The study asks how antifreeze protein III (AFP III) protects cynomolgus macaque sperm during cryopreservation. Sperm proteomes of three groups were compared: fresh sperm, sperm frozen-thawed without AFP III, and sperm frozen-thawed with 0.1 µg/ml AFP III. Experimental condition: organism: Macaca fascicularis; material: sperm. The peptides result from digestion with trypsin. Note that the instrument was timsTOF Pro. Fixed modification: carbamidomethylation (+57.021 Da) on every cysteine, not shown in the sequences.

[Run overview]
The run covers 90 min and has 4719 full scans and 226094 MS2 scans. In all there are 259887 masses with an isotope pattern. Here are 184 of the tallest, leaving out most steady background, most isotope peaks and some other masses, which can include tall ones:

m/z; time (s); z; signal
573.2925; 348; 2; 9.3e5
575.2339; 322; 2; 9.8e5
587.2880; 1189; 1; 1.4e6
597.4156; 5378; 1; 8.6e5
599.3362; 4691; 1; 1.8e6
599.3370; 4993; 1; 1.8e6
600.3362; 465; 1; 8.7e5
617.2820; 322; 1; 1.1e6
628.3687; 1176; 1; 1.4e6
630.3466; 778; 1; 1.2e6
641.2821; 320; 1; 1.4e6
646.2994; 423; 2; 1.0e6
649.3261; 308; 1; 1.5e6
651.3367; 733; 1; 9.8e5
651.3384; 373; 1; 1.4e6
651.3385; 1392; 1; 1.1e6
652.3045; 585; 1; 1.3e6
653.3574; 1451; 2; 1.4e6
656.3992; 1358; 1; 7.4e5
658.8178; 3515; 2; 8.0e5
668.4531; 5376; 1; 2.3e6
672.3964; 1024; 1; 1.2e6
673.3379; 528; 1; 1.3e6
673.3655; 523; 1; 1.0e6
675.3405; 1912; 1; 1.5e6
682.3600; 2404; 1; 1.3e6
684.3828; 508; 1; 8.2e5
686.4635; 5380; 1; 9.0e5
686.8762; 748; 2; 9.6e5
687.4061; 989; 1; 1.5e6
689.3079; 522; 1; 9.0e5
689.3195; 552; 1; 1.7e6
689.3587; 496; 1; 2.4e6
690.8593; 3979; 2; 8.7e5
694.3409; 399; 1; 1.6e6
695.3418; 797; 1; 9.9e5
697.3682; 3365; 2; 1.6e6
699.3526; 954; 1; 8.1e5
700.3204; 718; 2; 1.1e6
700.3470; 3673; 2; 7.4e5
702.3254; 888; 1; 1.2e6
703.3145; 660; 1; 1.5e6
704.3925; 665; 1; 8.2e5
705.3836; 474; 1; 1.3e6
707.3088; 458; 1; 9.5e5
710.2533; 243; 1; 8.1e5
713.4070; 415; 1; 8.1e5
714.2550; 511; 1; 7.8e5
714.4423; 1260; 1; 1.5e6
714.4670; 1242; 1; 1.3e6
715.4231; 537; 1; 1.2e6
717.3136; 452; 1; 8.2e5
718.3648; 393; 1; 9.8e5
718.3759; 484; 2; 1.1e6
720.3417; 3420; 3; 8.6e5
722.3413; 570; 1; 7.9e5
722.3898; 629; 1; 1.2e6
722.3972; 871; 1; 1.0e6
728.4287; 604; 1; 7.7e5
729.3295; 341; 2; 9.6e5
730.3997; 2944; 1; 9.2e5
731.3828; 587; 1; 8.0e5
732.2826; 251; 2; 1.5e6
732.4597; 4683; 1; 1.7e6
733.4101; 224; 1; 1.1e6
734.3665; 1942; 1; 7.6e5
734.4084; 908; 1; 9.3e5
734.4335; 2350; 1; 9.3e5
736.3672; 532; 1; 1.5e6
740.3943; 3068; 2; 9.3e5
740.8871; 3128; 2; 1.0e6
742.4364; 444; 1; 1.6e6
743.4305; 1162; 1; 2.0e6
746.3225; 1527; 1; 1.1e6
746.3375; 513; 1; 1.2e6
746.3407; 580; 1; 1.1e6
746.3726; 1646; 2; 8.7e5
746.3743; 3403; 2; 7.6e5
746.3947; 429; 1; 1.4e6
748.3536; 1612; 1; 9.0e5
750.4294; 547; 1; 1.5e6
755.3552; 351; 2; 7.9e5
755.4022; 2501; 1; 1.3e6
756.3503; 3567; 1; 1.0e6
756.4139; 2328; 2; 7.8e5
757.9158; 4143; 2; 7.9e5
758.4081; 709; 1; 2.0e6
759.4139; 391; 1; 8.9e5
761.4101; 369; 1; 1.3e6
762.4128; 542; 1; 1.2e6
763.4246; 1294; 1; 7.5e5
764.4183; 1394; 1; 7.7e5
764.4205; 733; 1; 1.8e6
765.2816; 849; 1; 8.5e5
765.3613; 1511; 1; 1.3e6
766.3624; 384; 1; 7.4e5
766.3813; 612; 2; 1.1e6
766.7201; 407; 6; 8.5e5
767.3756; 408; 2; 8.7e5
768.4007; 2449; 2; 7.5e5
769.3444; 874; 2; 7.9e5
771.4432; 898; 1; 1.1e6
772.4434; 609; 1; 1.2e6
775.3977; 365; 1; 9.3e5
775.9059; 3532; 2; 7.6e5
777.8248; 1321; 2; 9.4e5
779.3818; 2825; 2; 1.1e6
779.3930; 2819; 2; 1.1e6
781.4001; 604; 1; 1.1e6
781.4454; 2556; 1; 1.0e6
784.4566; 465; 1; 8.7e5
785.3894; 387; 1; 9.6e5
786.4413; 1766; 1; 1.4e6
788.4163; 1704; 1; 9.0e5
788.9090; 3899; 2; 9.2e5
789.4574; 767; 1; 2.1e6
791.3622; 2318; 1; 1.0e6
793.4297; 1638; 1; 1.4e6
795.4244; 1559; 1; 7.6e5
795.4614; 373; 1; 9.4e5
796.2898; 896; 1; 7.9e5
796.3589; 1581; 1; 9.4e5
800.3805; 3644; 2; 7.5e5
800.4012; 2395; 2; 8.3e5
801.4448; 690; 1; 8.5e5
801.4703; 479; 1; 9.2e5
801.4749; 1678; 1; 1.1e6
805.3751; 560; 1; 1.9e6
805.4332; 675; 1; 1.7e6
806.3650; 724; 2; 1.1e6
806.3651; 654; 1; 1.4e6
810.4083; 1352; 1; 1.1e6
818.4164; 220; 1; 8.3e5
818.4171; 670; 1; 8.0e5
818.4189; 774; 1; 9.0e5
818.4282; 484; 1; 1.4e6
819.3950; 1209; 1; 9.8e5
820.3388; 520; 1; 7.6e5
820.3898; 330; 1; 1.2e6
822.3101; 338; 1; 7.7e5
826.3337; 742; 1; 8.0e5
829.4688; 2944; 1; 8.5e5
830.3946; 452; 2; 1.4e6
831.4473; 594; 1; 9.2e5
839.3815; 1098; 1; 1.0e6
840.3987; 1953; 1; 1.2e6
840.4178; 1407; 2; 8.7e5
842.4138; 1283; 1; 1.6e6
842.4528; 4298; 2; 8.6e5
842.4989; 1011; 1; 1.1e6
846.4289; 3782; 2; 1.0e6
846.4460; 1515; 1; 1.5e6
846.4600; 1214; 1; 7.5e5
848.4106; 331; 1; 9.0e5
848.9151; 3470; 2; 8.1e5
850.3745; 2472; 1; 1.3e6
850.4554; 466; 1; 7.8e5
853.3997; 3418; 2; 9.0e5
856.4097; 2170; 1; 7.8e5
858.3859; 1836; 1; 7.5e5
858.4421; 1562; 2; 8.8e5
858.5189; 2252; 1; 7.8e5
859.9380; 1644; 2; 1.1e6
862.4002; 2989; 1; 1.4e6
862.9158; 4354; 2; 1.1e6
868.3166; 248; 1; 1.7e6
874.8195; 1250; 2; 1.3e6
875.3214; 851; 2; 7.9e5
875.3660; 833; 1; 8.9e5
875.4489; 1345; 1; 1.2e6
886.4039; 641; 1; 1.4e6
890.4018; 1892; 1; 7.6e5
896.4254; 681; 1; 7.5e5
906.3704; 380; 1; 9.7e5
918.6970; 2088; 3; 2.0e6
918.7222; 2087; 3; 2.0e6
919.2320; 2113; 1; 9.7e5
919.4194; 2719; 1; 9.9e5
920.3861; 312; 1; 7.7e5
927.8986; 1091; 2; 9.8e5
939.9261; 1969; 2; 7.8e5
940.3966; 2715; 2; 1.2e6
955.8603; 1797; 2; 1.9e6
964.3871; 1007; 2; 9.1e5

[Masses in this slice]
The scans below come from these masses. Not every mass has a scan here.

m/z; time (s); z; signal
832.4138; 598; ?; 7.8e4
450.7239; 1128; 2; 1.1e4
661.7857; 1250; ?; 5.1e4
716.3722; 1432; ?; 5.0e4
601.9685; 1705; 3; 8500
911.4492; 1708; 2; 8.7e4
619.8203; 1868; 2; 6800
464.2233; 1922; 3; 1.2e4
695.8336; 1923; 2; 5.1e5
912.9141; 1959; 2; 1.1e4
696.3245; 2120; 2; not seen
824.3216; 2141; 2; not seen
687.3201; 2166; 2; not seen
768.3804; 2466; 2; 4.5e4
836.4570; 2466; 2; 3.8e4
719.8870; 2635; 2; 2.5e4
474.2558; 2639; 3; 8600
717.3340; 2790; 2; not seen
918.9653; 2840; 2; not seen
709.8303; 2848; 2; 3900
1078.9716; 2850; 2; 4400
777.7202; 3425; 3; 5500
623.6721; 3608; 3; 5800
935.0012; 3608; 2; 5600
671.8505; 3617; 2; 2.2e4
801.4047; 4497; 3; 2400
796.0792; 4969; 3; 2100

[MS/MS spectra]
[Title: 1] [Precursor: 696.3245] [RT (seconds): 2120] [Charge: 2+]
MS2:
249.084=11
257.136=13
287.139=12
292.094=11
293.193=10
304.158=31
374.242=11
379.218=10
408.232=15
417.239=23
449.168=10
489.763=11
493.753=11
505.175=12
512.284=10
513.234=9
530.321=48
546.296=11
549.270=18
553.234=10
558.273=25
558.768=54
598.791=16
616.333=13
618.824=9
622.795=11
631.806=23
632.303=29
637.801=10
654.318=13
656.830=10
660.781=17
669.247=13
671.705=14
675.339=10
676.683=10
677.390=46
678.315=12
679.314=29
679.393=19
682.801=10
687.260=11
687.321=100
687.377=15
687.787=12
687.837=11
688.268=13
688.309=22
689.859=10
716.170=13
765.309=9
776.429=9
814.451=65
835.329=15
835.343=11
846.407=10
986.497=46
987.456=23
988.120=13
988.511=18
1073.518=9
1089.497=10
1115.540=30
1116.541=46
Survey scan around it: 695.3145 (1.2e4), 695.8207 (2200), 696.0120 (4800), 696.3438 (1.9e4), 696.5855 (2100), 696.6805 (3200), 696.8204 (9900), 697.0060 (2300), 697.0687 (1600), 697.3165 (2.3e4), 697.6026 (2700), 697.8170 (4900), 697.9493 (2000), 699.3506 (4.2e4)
Peak labels: [(304.158, "y2"), (417.239, "y3"), (530.321, "y4"), (677.390, "y5"), (814.451, "y6"), (986.497, "y8"), (493.753, "y8^2"), (1115.540, "y9"), (558.273, "y9^2"), (631.806, "y10^2"), (549.270, "y9-18^2"), (622.795, "y10-18^2"), (687.321, "precursor-18^2"), (374.242, "FLL internal"), (632.303, "y10^2+i")]
Assignment: EFQ[+0.9840]GDHFLLER - high

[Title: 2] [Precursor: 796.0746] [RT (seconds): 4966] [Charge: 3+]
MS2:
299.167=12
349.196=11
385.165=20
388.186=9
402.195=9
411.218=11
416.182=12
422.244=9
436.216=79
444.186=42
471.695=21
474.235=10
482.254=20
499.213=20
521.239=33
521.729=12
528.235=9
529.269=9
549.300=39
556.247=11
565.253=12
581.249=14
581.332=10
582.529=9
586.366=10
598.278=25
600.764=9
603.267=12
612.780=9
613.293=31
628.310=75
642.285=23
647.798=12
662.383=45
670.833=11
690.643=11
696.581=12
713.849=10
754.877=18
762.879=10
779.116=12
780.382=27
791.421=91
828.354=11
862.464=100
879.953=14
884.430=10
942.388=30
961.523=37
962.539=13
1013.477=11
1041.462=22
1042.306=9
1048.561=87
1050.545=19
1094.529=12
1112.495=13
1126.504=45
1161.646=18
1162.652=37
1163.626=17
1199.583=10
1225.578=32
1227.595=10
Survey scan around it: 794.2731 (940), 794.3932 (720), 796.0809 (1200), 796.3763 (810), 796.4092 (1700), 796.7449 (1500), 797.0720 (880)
Peak labels: [(349.196, "y3"), (436.216, "y4"), (549.300, "y5"), (662.383, "y6"), (791.421, "y7"), (862.464, "y8"), (961.523, "y9"), (1048.561, "y10"), (1161.646, "y11"), (581.332, "y11^2"), (879.953, "y17^2"), (628.310, "b7"), (1126.504, "b12"), (1225.578, "b13"), (422.244, "b5-18"), (385.165, "PTGE internal"), (444.186, "PASGM internal"), (499.213, "PTGEN internal"), (598.278, "PTGENV internal")]
Assignment: LAPASGMPTGENVISVAELISAMK - fairly high

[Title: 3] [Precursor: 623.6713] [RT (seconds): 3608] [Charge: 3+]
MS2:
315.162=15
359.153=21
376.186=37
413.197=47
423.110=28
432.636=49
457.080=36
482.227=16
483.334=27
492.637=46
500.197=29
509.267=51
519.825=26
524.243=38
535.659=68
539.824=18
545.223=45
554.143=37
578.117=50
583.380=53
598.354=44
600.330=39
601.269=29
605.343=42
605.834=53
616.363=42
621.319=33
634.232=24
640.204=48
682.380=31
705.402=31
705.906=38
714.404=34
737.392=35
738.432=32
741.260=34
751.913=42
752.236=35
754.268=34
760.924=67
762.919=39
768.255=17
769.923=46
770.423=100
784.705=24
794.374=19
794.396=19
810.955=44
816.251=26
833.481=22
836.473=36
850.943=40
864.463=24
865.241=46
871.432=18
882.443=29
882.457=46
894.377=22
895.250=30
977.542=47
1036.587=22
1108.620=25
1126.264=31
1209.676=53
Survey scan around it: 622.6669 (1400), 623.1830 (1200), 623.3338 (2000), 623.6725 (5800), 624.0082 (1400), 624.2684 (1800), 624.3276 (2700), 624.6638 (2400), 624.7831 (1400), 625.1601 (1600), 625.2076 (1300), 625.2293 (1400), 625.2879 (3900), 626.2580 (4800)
Peak labels: [(616.363, "y5"), (882.457, "y7"), (1108.620, "y9"), (1209.676, "y10"), (605.343, "y10^2"), (705.402, "y12^2"), (598.354, "y5-18"), (864.463, "y7-18"), (977.542, "y8-18"), (760.924, "y13-17^2"), (705.906, "y12^2+i")]
Assignment: TMVQSITLLEHQLVEK - fairly high

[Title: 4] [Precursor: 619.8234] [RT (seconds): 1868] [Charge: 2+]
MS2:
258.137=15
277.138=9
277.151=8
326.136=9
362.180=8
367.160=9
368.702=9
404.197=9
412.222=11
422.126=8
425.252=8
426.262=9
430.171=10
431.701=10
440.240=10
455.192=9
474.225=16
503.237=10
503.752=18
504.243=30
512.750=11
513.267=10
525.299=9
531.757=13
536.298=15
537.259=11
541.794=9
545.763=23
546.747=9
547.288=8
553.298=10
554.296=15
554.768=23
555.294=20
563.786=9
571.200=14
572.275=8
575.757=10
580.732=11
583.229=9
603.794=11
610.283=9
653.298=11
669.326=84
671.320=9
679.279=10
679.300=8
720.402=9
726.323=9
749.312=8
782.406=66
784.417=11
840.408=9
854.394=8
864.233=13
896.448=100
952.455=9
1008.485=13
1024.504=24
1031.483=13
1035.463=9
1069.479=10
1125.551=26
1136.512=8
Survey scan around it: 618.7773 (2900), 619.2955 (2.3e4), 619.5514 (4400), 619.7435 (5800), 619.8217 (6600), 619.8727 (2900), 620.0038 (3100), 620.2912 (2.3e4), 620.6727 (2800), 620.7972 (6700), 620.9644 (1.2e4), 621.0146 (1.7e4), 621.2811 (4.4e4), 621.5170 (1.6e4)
Peak labels: [(425.252, "y3"), (554.296, "y4"), (669.326, "y5"), (782.406, "y6"), (896.448, "y7"), (1024.504, "y8"), (1125.551, "y9"), (503.752, "y8-18^2"), (504.243, "y8-17^2"), (554.768, "y9-17^2")]
Assignment: ITQNIDELHR - high

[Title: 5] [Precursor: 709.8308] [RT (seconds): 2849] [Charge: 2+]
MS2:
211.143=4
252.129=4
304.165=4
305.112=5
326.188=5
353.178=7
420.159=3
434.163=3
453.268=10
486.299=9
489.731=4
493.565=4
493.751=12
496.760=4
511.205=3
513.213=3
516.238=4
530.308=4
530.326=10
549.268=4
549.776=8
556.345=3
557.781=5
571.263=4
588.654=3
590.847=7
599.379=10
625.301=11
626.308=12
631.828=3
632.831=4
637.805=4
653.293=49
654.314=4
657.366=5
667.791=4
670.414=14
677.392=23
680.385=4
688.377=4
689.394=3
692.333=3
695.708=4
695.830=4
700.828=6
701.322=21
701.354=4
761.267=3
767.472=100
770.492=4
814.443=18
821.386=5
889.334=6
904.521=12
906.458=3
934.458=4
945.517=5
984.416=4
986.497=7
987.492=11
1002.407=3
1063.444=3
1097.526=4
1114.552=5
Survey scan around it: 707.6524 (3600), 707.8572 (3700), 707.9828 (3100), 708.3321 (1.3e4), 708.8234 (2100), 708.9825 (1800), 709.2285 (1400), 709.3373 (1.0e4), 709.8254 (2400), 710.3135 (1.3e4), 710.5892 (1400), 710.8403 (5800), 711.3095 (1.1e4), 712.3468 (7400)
Compared with scan 1, this peptide measures about 27.01 Da heavier. Shared peaks include scan 1's y4, y5, y6, y8 and y8^2.
Peak labels: [(530.326, "y4"), (677.392, "y5"), (814.443, "y6"), (986.497, "y8"), (493.751, "y8^2"), (1114.552, "y9"), (557.781, "y9^2"), (305.112, "b2"), (889.334, "b7"), (1097.526, "y9-17"), (549.268, "y9-17^2"), (984.416, "b8-18"), (700.828, "precursor-18^2"), (701.322, "precursor-17^2")]
Assignment: [+27.9949]-EFQGDHFLLER - medium

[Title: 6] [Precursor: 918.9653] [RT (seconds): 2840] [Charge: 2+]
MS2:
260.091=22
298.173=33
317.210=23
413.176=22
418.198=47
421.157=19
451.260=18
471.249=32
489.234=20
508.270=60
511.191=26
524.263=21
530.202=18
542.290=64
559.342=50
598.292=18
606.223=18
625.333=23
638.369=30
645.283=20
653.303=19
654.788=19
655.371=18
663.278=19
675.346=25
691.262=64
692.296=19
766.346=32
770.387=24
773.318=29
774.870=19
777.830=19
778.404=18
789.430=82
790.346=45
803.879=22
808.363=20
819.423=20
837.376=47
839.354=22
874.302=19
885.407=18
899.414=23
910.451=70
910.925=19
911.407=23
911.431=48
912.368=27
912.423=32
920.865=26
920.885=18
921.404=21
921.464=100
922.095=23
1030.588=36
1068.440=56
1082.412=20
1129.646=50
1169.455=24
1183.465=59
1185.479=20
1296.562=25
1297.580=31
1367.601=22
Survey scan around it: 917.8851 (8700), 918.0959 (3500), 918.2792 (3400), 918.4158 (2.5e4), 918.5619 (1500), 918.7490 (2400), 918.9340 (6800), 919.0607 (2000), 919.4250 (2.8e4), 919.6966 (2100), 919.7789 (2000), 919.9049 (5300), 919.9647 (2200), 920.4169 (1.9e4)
Peak labels: [(559.342, "y5"), (789.430, "y7"), (1030.588, "y9"), (1129.646, "y10"), (413.176, "b5-18"), (691.262, "b7-17"), (790.346, "b8-17"), (910.451, "precursor-17^2")]
Assignment: GGSQTNYVLQTEELVAK - medium

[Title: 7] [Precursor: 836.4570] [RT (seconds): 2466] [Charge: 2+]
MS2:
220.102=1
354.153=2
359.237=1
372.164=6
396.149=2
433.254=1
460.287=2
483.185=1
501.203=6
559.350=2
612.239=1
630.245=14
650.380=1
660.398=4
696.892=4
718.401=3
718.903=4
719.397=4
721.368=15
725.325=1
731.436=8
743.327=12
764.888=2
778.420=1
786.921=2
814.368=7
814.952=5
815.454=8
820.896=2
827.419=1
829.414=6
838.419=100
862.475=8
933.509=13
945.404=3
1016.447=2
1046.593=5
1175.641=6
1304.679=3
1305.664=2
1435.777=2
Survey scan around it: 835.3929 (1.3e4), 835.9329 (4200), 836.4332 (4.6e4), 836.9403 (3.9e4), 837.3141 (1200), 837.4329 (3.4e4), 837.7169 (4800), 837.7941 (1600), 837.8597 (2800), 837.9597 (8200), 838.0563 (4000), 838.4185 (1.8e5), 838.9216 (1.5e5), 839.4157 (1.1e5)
Peak labels: [(1435.777, "y13"), (718.401, "y13^2"), (786.921, "y14^2"), (433.254, "b4"), (778.420, "y14-17^2"), (718.903, "y13^2+i")]
Assignment: VHPVSTMVKGLYGIK[+43.0058] - very low; alternatively VHPVSTMVK[+43.0058]GLYGIK - very low
Positional isomers that this scan does not fully resolve.

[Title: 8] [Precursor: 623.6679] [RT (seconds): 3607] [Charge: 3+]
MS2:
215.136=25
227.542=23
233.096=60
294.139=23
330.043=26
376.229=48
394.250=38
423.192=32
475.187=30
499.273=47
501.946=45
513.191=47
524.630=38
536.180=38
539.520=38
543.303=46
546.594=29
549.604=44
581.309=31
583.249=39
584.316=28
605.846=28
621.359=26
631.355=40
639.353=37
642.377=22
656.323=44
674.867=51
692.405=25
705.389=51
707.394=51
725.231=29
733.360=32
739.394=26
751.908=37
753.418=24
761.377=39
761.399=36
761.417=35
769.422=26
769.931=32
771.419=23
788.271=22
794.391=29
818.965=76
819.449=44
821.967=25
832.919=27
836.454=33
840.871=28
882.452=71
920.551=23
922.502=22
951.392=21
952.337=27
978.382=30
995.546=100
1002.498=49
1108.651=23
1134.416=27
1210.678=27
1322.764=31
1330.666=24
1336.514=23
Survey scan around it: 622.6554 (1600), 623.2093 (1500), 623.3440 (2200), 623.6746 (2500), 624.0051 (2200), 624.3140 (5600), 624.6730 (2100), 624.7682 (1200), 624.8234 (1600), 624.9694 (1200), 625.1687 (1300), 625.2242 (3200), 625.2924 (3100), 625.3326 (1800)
Peak labels: [(753.418, "y6"), (882.452, "y7"), (995.546, "y8"), (1108.651, "y9"), (1322.764, "y11"), (705.389, "y12^2"), (769.422, "y13^2"), (818.965, "y14^2"), (233.096, "b2"), (761.377, "b7"), (739.394, "b13-17^2")]
Assignment: TMVQSITLLEHQLVEK - fairly high

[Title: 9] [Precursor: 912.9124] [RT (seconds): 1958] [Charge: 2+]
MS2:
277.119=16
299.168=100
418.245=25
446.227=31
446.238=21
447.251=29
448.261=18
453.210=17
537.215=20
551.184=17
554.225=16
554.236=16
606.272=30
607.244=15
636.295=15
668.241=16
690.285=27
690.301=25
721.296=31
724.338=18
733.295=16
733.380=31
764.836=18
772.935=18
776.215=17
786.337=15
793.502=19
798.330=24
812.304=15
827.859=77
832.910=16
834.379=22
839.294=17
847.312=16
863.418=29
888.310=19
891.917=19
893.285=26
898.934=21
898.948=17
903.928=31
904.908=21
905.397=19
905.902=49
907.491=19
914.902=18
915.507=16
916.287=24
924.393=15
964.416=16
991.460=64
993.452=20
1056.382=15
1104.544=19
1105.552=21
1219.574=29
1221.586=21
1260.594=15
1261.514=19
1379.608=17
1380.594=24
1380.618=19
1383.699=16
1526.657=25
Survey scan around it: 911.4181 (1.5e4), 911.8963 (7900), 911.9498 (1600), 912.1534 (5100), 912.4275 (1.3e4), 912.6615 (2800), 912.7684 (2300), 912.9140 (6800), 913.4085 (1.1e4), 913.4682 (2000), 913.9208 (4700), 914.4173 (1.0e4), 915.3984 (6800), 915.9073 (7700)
Peak labels: [(447.251, "y4"), (733.380, "y7"), (991.460, "y9"), (1104.544, "y10"), (1219.574, "y11"), (1379.608, "y12"), (690.301, "y12^2"), (1526.657, "y13"), (827.859, "y14^2"), (299.168, "b3"), (446.238, "b4"), (606.272, "b5"), (721.296, "b6"), (834.379, "b7"), (418.245, "a4"), (903.928, "precursor-18^2"), (1105.552, "y10+i"), (1380.618, "y12+i")]
Assignment: VAQFCDIEENATNVSK - high

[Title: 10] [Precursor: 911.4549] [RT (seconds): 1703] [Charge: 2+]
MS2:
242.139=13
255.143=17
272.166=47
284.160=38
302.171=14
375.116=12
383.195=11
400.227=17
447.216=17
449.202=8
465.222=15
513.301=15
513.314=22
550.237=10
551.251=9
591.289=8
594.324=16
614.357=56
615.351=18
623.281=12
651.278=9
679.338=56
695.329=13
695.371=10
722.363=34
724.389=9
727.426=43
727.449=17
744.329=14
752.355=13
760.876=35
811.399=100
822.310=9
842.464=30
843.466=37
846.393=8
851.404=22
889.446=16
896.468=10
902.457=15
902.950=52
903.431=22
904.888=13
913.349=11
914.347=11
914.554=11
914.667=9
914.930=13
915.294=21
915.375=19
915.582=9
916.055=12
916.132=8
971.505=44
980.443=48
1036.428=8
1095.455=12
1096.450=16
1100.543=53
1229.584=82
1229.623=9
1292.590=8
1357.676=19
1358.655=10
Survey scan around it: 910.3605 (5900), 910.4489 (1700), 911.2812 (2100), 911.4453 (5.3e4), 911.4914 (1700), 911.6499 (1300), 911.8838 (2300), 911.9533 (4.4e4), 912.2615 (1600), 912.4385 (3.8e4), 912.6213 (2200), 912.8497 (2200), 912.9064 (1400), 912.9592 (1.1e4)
Peak labels: [(272.166, "y2"), (400.227, "y3"), (513.314, "y4"), (614.357, "y5"), (842.464, "y7"), (971.505, "y8"), (1100.543, "y9"), (1229.584, "y10"), (1357.676, "y11"), (679.338, "y11^2"), (760.876, "y12^2"), (811.399, "y13^2"), (302.171, "b3"), (722.363, "b6"), (851.404, "b7"), (980.443, "b8"), (255.143, "y2-17"), (383.195, "y3-17"), (752.355, "y12-17^2"), (284.160, "b3-18"), (447.216, "b4-18"), (1292.590, "b11-17"), (902.457, "precursor-18^2"), (902.950, "precursor-17^2")]
Assignment: SITYKEEEDLTLQPR - high

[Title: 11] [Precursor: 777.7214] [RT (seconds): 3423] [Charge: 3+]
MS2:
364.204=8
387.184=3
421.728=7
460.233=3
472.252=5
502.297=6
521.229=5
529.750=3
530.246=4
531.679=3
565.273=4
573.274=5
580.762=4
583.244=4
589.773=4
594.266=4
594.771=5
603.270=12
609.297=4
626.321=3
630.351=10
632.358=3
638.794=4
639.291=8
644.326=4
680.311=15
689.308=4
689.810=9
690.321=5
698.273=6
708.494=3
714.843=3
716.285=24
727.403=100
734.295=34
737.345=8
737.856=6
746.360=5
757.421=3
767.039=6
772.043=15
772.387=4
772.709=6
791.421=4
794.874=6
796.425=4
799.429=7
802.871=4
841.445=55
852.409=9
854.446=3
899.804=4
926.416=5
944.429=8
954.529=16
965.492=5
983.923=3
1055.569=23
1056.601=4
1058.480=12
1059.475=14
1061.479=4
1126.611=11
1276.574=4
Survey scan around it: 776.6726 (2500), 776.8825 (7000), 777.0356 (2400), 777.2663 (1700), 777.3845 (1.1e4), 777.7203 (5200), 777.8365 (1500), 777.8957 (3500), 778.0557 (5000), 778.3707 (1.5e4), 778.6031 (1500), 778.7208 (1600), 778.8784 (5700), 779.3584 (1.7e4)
Peak labels: [(502.297, "y4"), (630.351, "y5"), (727.403, "y6"), (364.204, "y6^2"), (841.445, "y7"), (954.529, "y8"), (1055.569, "y9"), (1126.611, "y10"), (799.429, "y14^2"), (387.184, "b3"), (734.295, "b6"), (944.429, "b8"), (1058.480, "b9"), (603.270, "b10^2"), (1276.574, "b11"), (638.794, "b11^2"), (689.308, "b12^2"), (802.871, "b14^2"), (716.285, "b6-18"), (926.416, "b8-18"), (521.229, "b9-17^2"), (594.266, "b10-18^2"), (680.311, "b12-18^2"), (737.345, "b13-17^2"), (772.043, "precursor-17^3"), (472.252, "PINF internal"), (594.771, "b10-18^2+i"), (1059.475, "b9+i")]
Assignment: EKEESMPINFATLNPQEVVR - high

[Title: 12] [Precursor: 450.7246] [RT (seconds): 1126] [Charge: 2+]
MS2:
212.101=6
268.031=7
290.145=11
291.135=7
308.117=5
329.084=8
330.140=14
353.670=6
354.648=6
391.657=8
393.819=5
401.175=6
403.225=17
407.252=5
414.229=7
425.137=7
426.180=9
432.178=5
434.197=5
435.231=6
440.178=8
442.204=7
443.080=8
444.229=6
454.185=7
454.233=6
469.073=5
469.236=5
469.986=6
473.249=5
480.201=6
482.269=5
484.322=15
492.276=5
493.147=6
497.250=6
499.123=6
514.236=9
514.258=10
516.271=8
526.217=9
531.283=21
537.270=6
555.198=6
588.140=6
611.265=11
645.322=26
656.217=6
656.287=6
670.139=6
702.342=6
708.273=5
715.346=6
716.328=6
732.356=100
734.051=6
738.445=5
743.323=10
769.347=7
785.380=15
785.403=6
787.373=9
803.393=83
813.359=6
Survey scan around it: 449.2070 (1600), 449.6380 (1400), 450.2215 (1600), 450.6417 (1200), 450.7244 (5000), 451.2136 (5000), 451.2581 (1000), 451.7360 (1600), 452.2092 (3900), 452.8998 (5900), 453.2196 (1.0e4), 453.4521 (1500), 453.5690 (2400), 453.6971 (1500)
Peak labels: [(290.145, "y2"), (403.225, "y3"), (531.283, "y4"), (645.322, "y5"), (732.356, "y6"), (803.393, "y7"), (514.258, "y4-17"), (785.380, "y7-18"), (330.140, "SNQ internal"), (401.175, "ASNQ internal")]
Assignment: PASNQLDR - high

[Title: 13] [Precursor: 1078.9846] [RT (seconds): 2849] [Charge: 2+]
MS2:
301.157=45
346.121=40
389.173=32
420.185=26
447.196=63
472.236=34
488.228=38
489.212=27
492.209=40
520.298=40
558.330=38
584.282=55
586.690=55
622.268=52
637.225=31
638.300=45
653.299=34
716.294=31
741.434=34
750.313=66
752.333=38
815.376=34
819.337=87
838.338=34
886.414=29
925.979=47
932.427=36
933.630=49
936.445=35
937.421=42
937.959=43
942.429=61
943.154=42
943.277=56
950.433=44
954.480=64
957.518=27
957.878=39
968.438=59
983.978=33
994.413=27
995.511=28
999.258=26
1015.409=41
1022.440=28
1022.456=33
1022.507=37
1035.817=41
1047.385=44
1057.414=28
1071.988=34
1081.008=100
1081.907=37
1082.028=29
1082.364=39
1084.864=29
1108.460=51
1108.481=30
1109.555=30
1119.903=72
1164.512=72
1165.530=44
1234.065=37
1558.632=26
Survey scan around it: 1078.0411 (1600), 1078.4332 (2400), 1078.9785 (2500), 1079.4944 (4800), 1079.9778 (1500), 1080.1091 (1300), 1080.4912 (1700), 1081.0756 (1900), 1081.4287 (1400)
Peak labels: no ion series assigned
Assignment: no reliable match

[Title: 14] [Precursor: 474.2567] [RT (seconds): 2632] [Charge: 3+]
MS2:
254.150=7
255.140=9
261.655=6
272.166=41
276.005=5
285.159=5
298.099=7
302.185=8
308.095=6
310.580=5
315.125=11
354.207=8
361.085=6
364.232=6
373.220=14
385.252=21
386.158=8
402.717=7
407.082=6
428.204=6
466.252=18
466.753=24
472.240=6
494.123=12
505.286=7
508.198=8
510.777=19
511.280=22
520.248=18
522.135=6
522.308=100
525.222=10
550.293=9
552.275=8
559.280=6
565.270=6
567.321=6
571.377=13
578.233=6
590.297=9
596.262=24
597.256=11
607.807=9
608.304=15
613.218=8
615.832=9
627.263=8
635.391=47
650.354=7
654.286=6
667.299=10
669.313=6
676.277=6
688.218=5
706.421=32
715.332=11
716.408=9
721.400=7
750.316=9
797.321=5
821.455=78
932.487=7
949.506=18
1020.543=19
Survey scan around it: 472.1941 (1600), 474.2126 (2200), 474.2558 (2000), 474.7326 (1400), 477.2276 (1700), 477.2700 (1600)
Peak labels: [(272.166, "y2"), (385.252, "y3"), (522.308, "y4"), (261.655, "y4^2"), (635.391, "y5"), (706.421, "y6"), (821.455, "y7"), (949.506, "y8"), (1020.543, "y9"), (510.777, "y9^2"), (567.321, "y10^2"), (715.332, "b7"), (255.140, "y2-17"), (505.286, "y4-17"), (402.717, "y7-17^2"), (932.487, "y8-17"), (466.252, "y8-18^2"), (466.753, "y8-17^2"), (315.125, "AQD internal"), (364.232, "LHI internal"), (511.280, "y9^2+i")]
Assignment: AFS[-18.0106]IAQDALHIPR - fairly high

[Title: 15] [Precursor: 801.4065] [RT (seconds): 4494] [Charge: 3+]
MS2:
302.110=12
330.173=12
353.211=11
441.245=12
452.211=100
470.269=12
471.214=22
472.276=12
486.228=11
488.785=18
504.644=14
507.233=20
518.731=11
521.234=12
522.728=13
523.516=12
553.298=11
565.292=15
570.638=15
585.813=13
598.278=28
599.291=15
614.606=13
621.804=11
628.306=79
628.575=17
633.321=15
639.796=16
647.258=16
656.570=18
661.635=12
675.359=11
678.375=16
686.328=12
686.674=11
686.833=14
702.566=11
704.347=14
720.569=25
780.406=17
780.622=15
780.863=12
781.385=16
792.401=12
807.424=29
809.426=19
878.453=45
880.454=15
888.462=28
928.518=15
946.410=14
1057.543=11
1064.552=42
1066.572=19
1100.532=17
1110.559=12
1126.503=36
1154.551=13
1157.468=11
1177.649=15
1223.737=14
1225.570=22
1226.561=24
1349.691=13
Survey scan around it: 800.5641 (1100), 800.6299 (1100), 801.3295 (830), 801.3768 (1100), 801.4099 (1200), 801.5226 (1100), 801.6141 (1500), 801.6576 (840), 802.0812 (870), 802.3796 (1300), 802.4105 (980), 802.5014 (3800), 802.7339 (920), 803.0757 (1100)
Against scan 2, this peptide measures about 16.00 Da heavier. Shared peaks include that scan's b7, b12 and b13. Moved by the same mass: that scan's y4 to 452.211, y5 to 565.292, y6 to 678.375, y7 to 807.424, y8 to 878.453.
Peak labels: [(452.211, "y4"), (565.292, "y5"), (678.375, "y6"), (807.424, "y7"), (878.453, "y8"), (1064.552, "y10"), (353.211, "b4"), (628.306, "b7"), (1126.503, "b12"), (1225.570, "b13"), (1100.532, "y22-18^2"), (598.278, "PTGENV internal")]
Assignment: LAPASGMPTGENVISVAELISAM[+15.9949]K - fairly high

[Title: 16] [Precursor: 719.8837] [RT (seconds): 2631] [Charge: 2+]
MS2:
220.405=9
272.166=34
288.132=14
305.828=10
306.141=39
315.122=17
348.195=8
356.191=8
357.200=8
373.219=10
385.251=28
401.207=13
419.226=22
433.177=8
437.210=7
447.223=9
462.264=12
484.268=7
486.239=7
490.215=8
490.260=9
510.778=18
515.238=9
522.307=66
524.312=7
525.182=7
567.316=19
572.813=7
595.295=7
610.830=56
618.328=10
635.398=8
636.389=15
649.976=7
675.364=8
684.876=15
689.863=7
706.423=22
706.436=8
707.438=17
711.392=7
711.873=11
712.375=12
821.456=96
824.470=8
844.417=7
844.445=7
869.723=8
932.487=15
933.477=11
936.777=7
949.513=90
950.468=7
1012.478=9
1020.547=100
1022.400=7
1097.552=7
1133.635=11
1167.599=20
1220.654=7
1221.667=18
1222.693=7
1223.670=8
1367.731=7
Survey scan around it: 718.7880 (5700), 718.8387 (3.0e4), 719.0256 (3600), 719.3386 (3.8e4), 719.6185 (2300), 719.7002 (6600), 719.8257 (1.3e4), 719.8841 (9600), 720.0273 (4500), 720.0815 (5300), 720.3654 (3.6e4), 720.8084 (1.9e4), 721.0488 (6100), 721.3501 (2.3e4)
Compared with scan 14, the neutral mass is about 18.00 Da heavier. Recurring here: scan 14's y4, y5, y6, y7, y8, y9, y9^2 and y10^2.
Peak labels: [(272.166, "y2"), (385.251, "y3"), (522.307, "y4"), (635.398, "y5"), (706.436, "y6"), (821.456, "y7"), (949.513, "y8"), (1020.547, "y9"), (510.778, "y9^2"), (1133.635, "y10"), (567.316, "y10^2"), (1220.654, "y11"), (610.830, "y11^2"), (1367.731, "y12"), (306.141, "b3"), (419.226, "b4"), (490.260, "b5"), (618.328, "b6"), (1167.599, "b11"), (932.487, "y8-17"), (675.364, "y12-18^2"), (288.132, "b3-18"), (401.207, "b4-18"), (462.264, "a5"), (437.210, "DALH internal")]
Assignment: AFSIAQDALHIPR - high

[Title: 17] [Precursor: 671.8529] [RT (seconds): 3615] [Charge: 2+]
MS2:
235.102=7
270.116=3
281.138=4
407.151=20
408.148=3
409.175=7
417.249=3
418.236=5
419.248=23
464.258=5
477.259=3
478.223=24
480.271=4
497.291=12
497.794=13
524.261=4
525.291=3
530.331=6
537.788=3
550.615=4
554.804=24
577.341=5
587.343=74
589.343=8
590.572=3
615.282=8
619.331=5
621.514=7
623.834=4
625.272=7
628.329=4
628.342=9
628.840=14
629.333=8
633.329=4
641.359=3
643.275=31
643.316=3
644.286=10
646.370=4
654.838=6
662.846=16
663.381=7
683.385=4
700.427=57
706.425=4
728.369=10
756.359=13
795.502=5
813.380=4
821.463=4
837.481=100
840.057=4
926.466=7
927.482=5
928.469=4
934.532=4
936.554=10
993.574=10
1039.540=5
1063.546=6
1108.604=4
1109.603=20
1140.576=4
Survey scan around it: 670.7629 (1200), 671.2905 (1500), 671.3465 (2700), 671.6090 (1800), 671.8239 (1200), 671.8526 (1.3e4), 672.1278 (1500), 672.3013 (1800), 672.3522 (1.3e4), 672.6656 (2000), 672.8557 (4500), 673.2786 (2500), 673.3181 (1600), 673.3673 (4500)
Peak labels: [(417.249, "y3"), (530.331, "y4"), (587.343, "y5"), (700.427, "y6"), (837.481, "y7"), (419.248, "y7^2"), (936.554, "y8"), (993.574, "y9"), (497.291, "y9^2"), (1108.604, "y10"), (554.804, "y10^2"), (628.342, "y11^2"), (235.102, "b2"), (407.151, "b4"), (643.275, "b6"), (756.359, "b7"), (813.380, "b8"), (926.466, "b9"), (1039.540, "b10"), (619.331, "y11-18^2"), (625.272, "b6-18"), (615.282, "a6"), (728.369, "a7"), (662.846, "precursor-18^2"), (497.794, "y9^2+i"), (628.840, "y11^2+i")]
Assignment: SFDGVHLGIIER - high

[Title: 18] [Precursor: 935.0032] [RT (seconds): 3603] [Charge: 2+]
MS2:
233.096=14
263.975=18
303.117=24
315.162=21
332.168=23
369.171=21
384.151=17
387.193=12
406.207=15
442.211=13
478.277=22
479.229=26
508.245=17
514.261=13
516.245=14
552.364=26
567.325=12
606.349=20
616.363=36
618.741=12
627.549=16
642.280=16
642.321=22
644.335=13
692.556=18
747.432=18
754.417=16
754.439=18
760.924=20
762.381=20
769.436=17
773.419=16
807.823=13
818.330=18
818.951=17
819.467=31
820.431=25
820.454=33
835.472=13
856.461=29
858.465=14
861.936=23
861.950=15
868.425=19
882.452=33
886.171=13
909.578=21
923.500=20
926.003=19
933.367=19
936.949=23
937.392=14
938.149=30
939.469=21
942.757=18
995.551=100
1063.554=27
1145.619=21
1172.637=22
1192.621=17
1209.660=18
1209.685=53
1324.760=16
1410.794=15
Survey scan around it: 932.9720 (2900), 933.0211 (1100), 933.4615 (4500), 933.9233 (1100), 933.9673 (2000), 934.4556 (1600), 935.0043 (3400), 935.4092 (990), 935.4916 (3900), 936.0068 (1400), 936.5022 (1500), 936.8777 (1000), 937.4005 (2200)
The same neutral mass as scan 3, in a different charge state and at about the same time. The peaks in common include scan 3's y5, y7 and y10.
Peak labels: [(616.363, "y5"), (882.452, "y7"), (995.551, "y8"), (1209.685, "y10"), (769.436, "y13^2"), (818.951, "y14^2"), (233.096, "b2"), (332.168, "b3"), (861.950, "b15^2"), (760.924, "y13-17^2"), (442.211, "b4-18"), (642.321, "b6-18"), (856.461, "b8-18"), (926.003, "precursor-18^2"), (478.277, "HQLV internal")]
Assignment: TMVQSITLLEHQLVEK - fairly high

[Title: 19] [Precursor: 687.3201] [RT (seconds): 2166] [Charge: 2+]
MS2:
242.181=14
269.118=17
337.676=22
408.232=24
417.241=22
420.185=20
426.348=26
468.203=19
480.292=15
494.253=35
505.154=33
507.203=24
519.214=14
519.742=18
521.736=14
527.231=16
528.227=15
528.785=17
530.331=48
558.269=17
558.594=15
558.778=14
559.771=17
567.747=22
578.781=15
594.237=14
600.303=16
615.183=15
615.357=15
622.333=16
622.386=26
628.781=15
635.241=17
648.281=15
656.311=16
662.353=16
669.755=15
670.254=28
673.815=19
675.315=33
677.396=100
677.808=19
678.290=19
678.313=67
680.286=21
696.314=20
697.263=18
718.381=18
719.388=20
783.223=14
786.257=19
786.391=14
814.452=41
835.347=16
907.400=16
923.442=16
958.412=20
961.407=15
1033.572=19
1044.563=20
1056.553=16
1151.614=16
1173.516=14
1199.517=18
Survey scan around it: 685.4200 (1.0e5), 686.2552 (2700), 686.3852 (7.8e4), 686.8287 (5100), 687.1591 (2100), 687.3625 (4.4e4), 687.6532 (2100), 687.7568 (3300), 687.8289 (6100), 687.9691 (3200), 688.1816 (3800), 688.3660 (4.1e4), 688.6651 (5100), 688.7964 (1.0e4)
Relative to scan 1, this peptide measures about 18.01 Da lighter. The peaks in common include scan 1's y3, y4, y5 and y6.
Peak labels: [(417.241, "y3"), (530.331, "y4"), (677.396, "y5"), (814.452, "y6"), (697.263, "b6"), (1199.517, "b10"), (527.231, "b9-17^2"), (678.313, "precursor-18^2")]
Assignment: EFQ[-17.0265]GDHFLLER - low

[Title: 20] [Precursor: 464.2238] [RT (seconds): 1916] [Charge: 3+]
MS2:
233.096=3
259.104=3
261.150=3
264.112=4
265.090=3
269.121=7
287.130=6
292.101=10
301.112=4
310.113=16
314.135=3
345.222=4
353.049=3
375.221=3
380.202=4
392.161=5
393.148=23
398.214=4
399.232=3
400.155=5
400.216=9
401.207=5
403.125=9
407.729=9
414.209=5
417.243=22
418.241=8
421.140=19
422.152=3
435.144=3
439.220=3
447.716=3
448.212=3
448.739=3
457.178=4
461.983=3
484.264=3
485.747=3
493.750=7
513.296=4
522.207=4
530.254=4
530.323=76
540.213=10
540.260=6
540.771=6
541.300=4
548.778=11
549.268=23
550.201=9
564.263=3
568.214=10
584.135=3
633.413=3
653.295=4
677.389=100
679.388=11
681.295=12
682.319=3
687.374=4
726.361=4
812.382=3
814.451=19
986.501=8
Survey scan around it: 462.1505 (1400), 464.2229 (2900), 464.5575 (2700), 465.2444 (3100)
Relative to scan 1, this peptide measures about 0.98 Da lighter. The peaks in common include scan 1's y3, y4, y5, y6, y8 and y8^2.
Peak labels: [(417.243, "y3"), (530.323, "y4"), (677.389, "y5"), (814.451, "y6"), (407.729, "y6^2"), (986.501, "y8"), (493.750, "y8^2"), (287.130, "y2-17"), (399.232, "y3-18"), (400.216, "y3-17"), (513.296, "y4-17"), (548.778, "y9-18^2"), (549.268, "y9-17^2"), (259.104, "b2-18"), (301.112, "QGD internal"), (310.113, "GDH internal"), (398.214, "HFL internal"), (400.155, "DHF internal"), (457.178, "GDHF internal")]
Assignment: EFQGDHFLLER - high

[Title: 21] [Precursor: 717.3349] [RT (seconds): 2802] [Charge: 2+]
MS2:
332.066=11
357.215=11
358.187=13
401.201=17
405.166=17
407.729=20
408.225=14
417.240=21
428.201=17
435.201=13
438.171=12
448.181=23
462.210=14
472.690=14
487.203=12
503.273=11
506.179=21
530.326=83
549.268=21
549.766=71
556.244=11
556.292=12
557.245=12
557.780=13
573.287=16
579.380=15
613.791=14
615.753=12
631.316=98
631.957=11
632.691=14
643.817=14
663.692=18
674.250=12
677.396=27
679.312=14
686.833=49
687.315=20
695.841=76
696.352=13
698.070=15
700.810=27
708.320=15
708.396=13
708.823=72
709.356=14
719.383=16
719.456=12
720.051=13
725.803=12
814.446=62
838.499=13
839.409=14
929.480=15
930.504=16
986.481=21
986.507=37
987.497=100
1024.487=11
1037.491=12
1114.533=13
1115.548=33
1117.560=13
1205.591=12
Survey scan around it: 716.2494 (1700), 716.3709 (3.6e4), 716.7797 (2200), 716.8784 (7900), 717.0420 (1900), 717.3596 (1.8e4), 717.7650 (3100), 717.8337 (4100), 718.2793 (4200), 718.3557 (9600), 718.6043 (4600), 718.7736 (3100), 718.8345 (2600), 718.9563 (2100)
Compared with scan 20, the neutral mass is about 43.01 Da heavier. The peaks in common include that scan's y3, y4, y5, y6, y6^2 and y8.
Peak labels: [(417.240, "y3"), (530.326, "y4"), (677.396, "y5"), (814.446, "y6"), (407.729, "y6^2"), (929.480, "y7"), (986.507, "y8"), (557.780, "y9^2"), (631.316, "y10^2"), (448.181, "b3"), (549.268, "y9-17^2"), (557.245, "b9-17^2"), (708.823, "precursor-17^2"), (438.171, "QGDH internal")]
Assignment: [+43.0058]-EFQGDHFLLER - fairly high

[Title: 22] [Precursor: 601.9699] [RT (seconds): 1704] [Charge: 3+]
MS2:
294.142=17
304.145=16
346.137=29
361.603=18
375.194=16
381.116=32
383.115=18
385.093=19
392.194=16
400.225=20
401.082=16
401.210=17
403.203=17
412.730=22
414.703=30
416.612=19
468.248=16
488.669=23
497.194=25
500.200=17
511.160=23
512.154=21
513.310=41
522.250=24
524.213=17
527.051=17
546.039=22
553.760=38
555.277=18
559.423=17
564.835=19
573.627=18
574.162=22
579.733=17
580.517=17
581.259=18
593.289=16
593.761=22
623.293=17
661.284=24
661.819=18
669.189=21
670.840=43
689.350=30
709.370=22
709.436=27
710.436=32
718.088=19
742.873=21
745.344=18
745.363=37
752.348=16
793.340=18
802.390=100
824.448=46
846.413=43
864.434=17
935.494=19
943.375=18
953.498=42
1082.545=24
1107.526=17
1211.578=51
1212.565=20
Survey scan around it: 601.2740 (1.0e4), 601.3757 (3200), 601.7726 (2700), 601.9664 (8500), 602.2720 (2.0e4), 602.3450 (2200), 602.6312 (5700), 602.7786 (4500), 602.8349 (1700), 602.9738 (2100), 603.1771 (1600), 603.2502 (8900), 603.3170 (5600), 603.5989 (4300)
Against scan 10, this peptide measures about 18.01 Da lighter. Shared peaks include that scan's y3 and y4. Shifted by that mass, divided by the ion's charge: that scan's y7 to 824.448, y8 to 953.498, y9 to 1082.545, y10 to 1211.578, y13^2 to 802.390.
Peak labels: [(400.225, "y3"), (513.310, "y4"), (709.436, "y6"), (824.448, "y7"), (412.730, "y7^2"), (953.498, "y8"), (1082.545, "y9"), (1211.578, "y10"), (802.390, "y13^2"), (935.494, "y8-18"), (468.248, "y8-18^2"), (661.819, "y11-17^2"), (742.873, "y12-18^2"), (522.250, "TYKE internal")]
Assignment: SITYKEEEDLT[-18.0106]LQPR - fairly high

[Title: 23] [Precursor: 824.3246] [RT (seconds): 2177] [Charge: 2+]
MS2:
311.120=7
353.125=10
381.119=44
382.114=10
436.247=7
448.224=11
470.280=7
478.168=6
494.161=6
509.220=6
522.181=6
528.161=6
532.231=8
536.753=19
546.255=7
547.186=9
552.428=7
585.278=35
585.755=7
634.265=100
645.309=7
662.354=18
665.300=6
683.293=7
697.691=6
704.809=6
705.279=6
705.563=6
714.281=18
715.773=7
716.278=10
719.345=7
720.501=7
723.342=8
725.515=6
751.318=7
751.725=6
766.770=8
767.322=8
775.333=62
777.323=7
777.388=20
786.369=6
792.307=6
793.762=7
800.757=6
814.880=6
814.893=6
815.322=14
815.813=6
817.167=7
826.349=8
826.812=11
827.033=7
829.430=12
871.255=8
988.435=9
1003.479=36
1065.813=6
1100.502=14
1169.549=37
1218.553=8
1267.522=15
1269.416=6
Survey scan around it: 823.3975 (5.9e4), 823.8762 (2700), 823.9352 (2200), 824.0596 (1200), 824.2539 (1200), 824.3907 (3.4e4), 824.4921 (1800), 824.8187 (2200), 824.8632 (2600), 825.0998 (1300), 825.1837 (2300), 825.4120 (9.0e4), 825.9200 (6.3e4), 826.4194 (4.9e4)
Peak labels: [(448.224, "y3"), (662.354, "y5"), (777.388, "y6"), (1003.479, "y8"), (1267.522, "y10"), (634.265, "y10^2"), (714.281, "y11^2"), (381.119, "b3"), (478.168, "b4"), (871.255, "b7"), (536.753, "y9-98^2"), (1169.549, "y10-98"), (585.278, "y10-98^2"), (665.300, "y11-98^2"), (705.279, "y11-18^2"), (547.186, "b5-98"), (353.125, "a3"), (775.333, "precursor-98^2"), (815.322, "precursor-18^2"), (815.813, "precursor-17^2")]
Assignment: YGCPS[+79.9663]PEDTLICR - high

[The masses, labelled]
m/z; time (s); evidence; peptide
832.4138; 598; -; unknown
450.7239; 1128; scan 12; PASNQLDR
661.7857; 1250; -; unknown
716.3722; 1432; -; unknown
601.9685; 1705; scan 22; SITYKEEEDLT[-18.0106]LQPR
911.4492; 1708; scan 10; SITYKEEEDLTLQPR
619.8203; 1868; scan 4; ITQNIDELHR
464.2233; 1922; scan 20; EFQGDHFLLER
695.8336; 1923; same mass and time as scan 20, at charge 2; EFQGDHFLLER
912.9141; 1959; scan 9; VAQFCDIEENATNVSK
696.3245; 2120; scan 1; EFQ[+0.9840]GDHFLLER
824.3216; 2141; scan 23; YGCPS[+79.9663]PEDTLICR
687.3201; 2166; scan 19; EFQ[-17.0265]GDHFLLER (uncertain)
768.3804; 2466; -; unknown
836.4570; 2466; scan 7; VHPVSTMVKGLYGIK[+43.0058] (only a guess)
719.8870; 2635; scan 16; AFSIAQDALHIPR
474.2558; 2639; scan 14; AFS[-18.0106]IAQDALHIPR
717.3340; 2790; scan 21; [+43.0058]-EFQGDHFLLER
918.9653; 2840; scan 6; GGSQTNYVLQTEELVAK (uncertain)
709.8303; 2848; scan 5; [+27.9949]-EFQGDHFLLER (uncertain)
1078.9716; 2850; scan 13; unknown
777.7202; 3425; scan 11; EKEESMPINFATLNPQEVVR
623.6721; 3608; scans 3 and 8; TMVQSITLLEHQLVEK
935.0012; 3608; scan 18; TMVQSITLLEHQLVEK
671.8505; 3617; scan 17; SFDGVHLGIIER
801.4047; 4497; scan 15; LAPASGMPTGENVISVAELISAM[+15.9949]K
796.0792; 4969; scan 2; LAPASGMPTGENVISVAELISAMK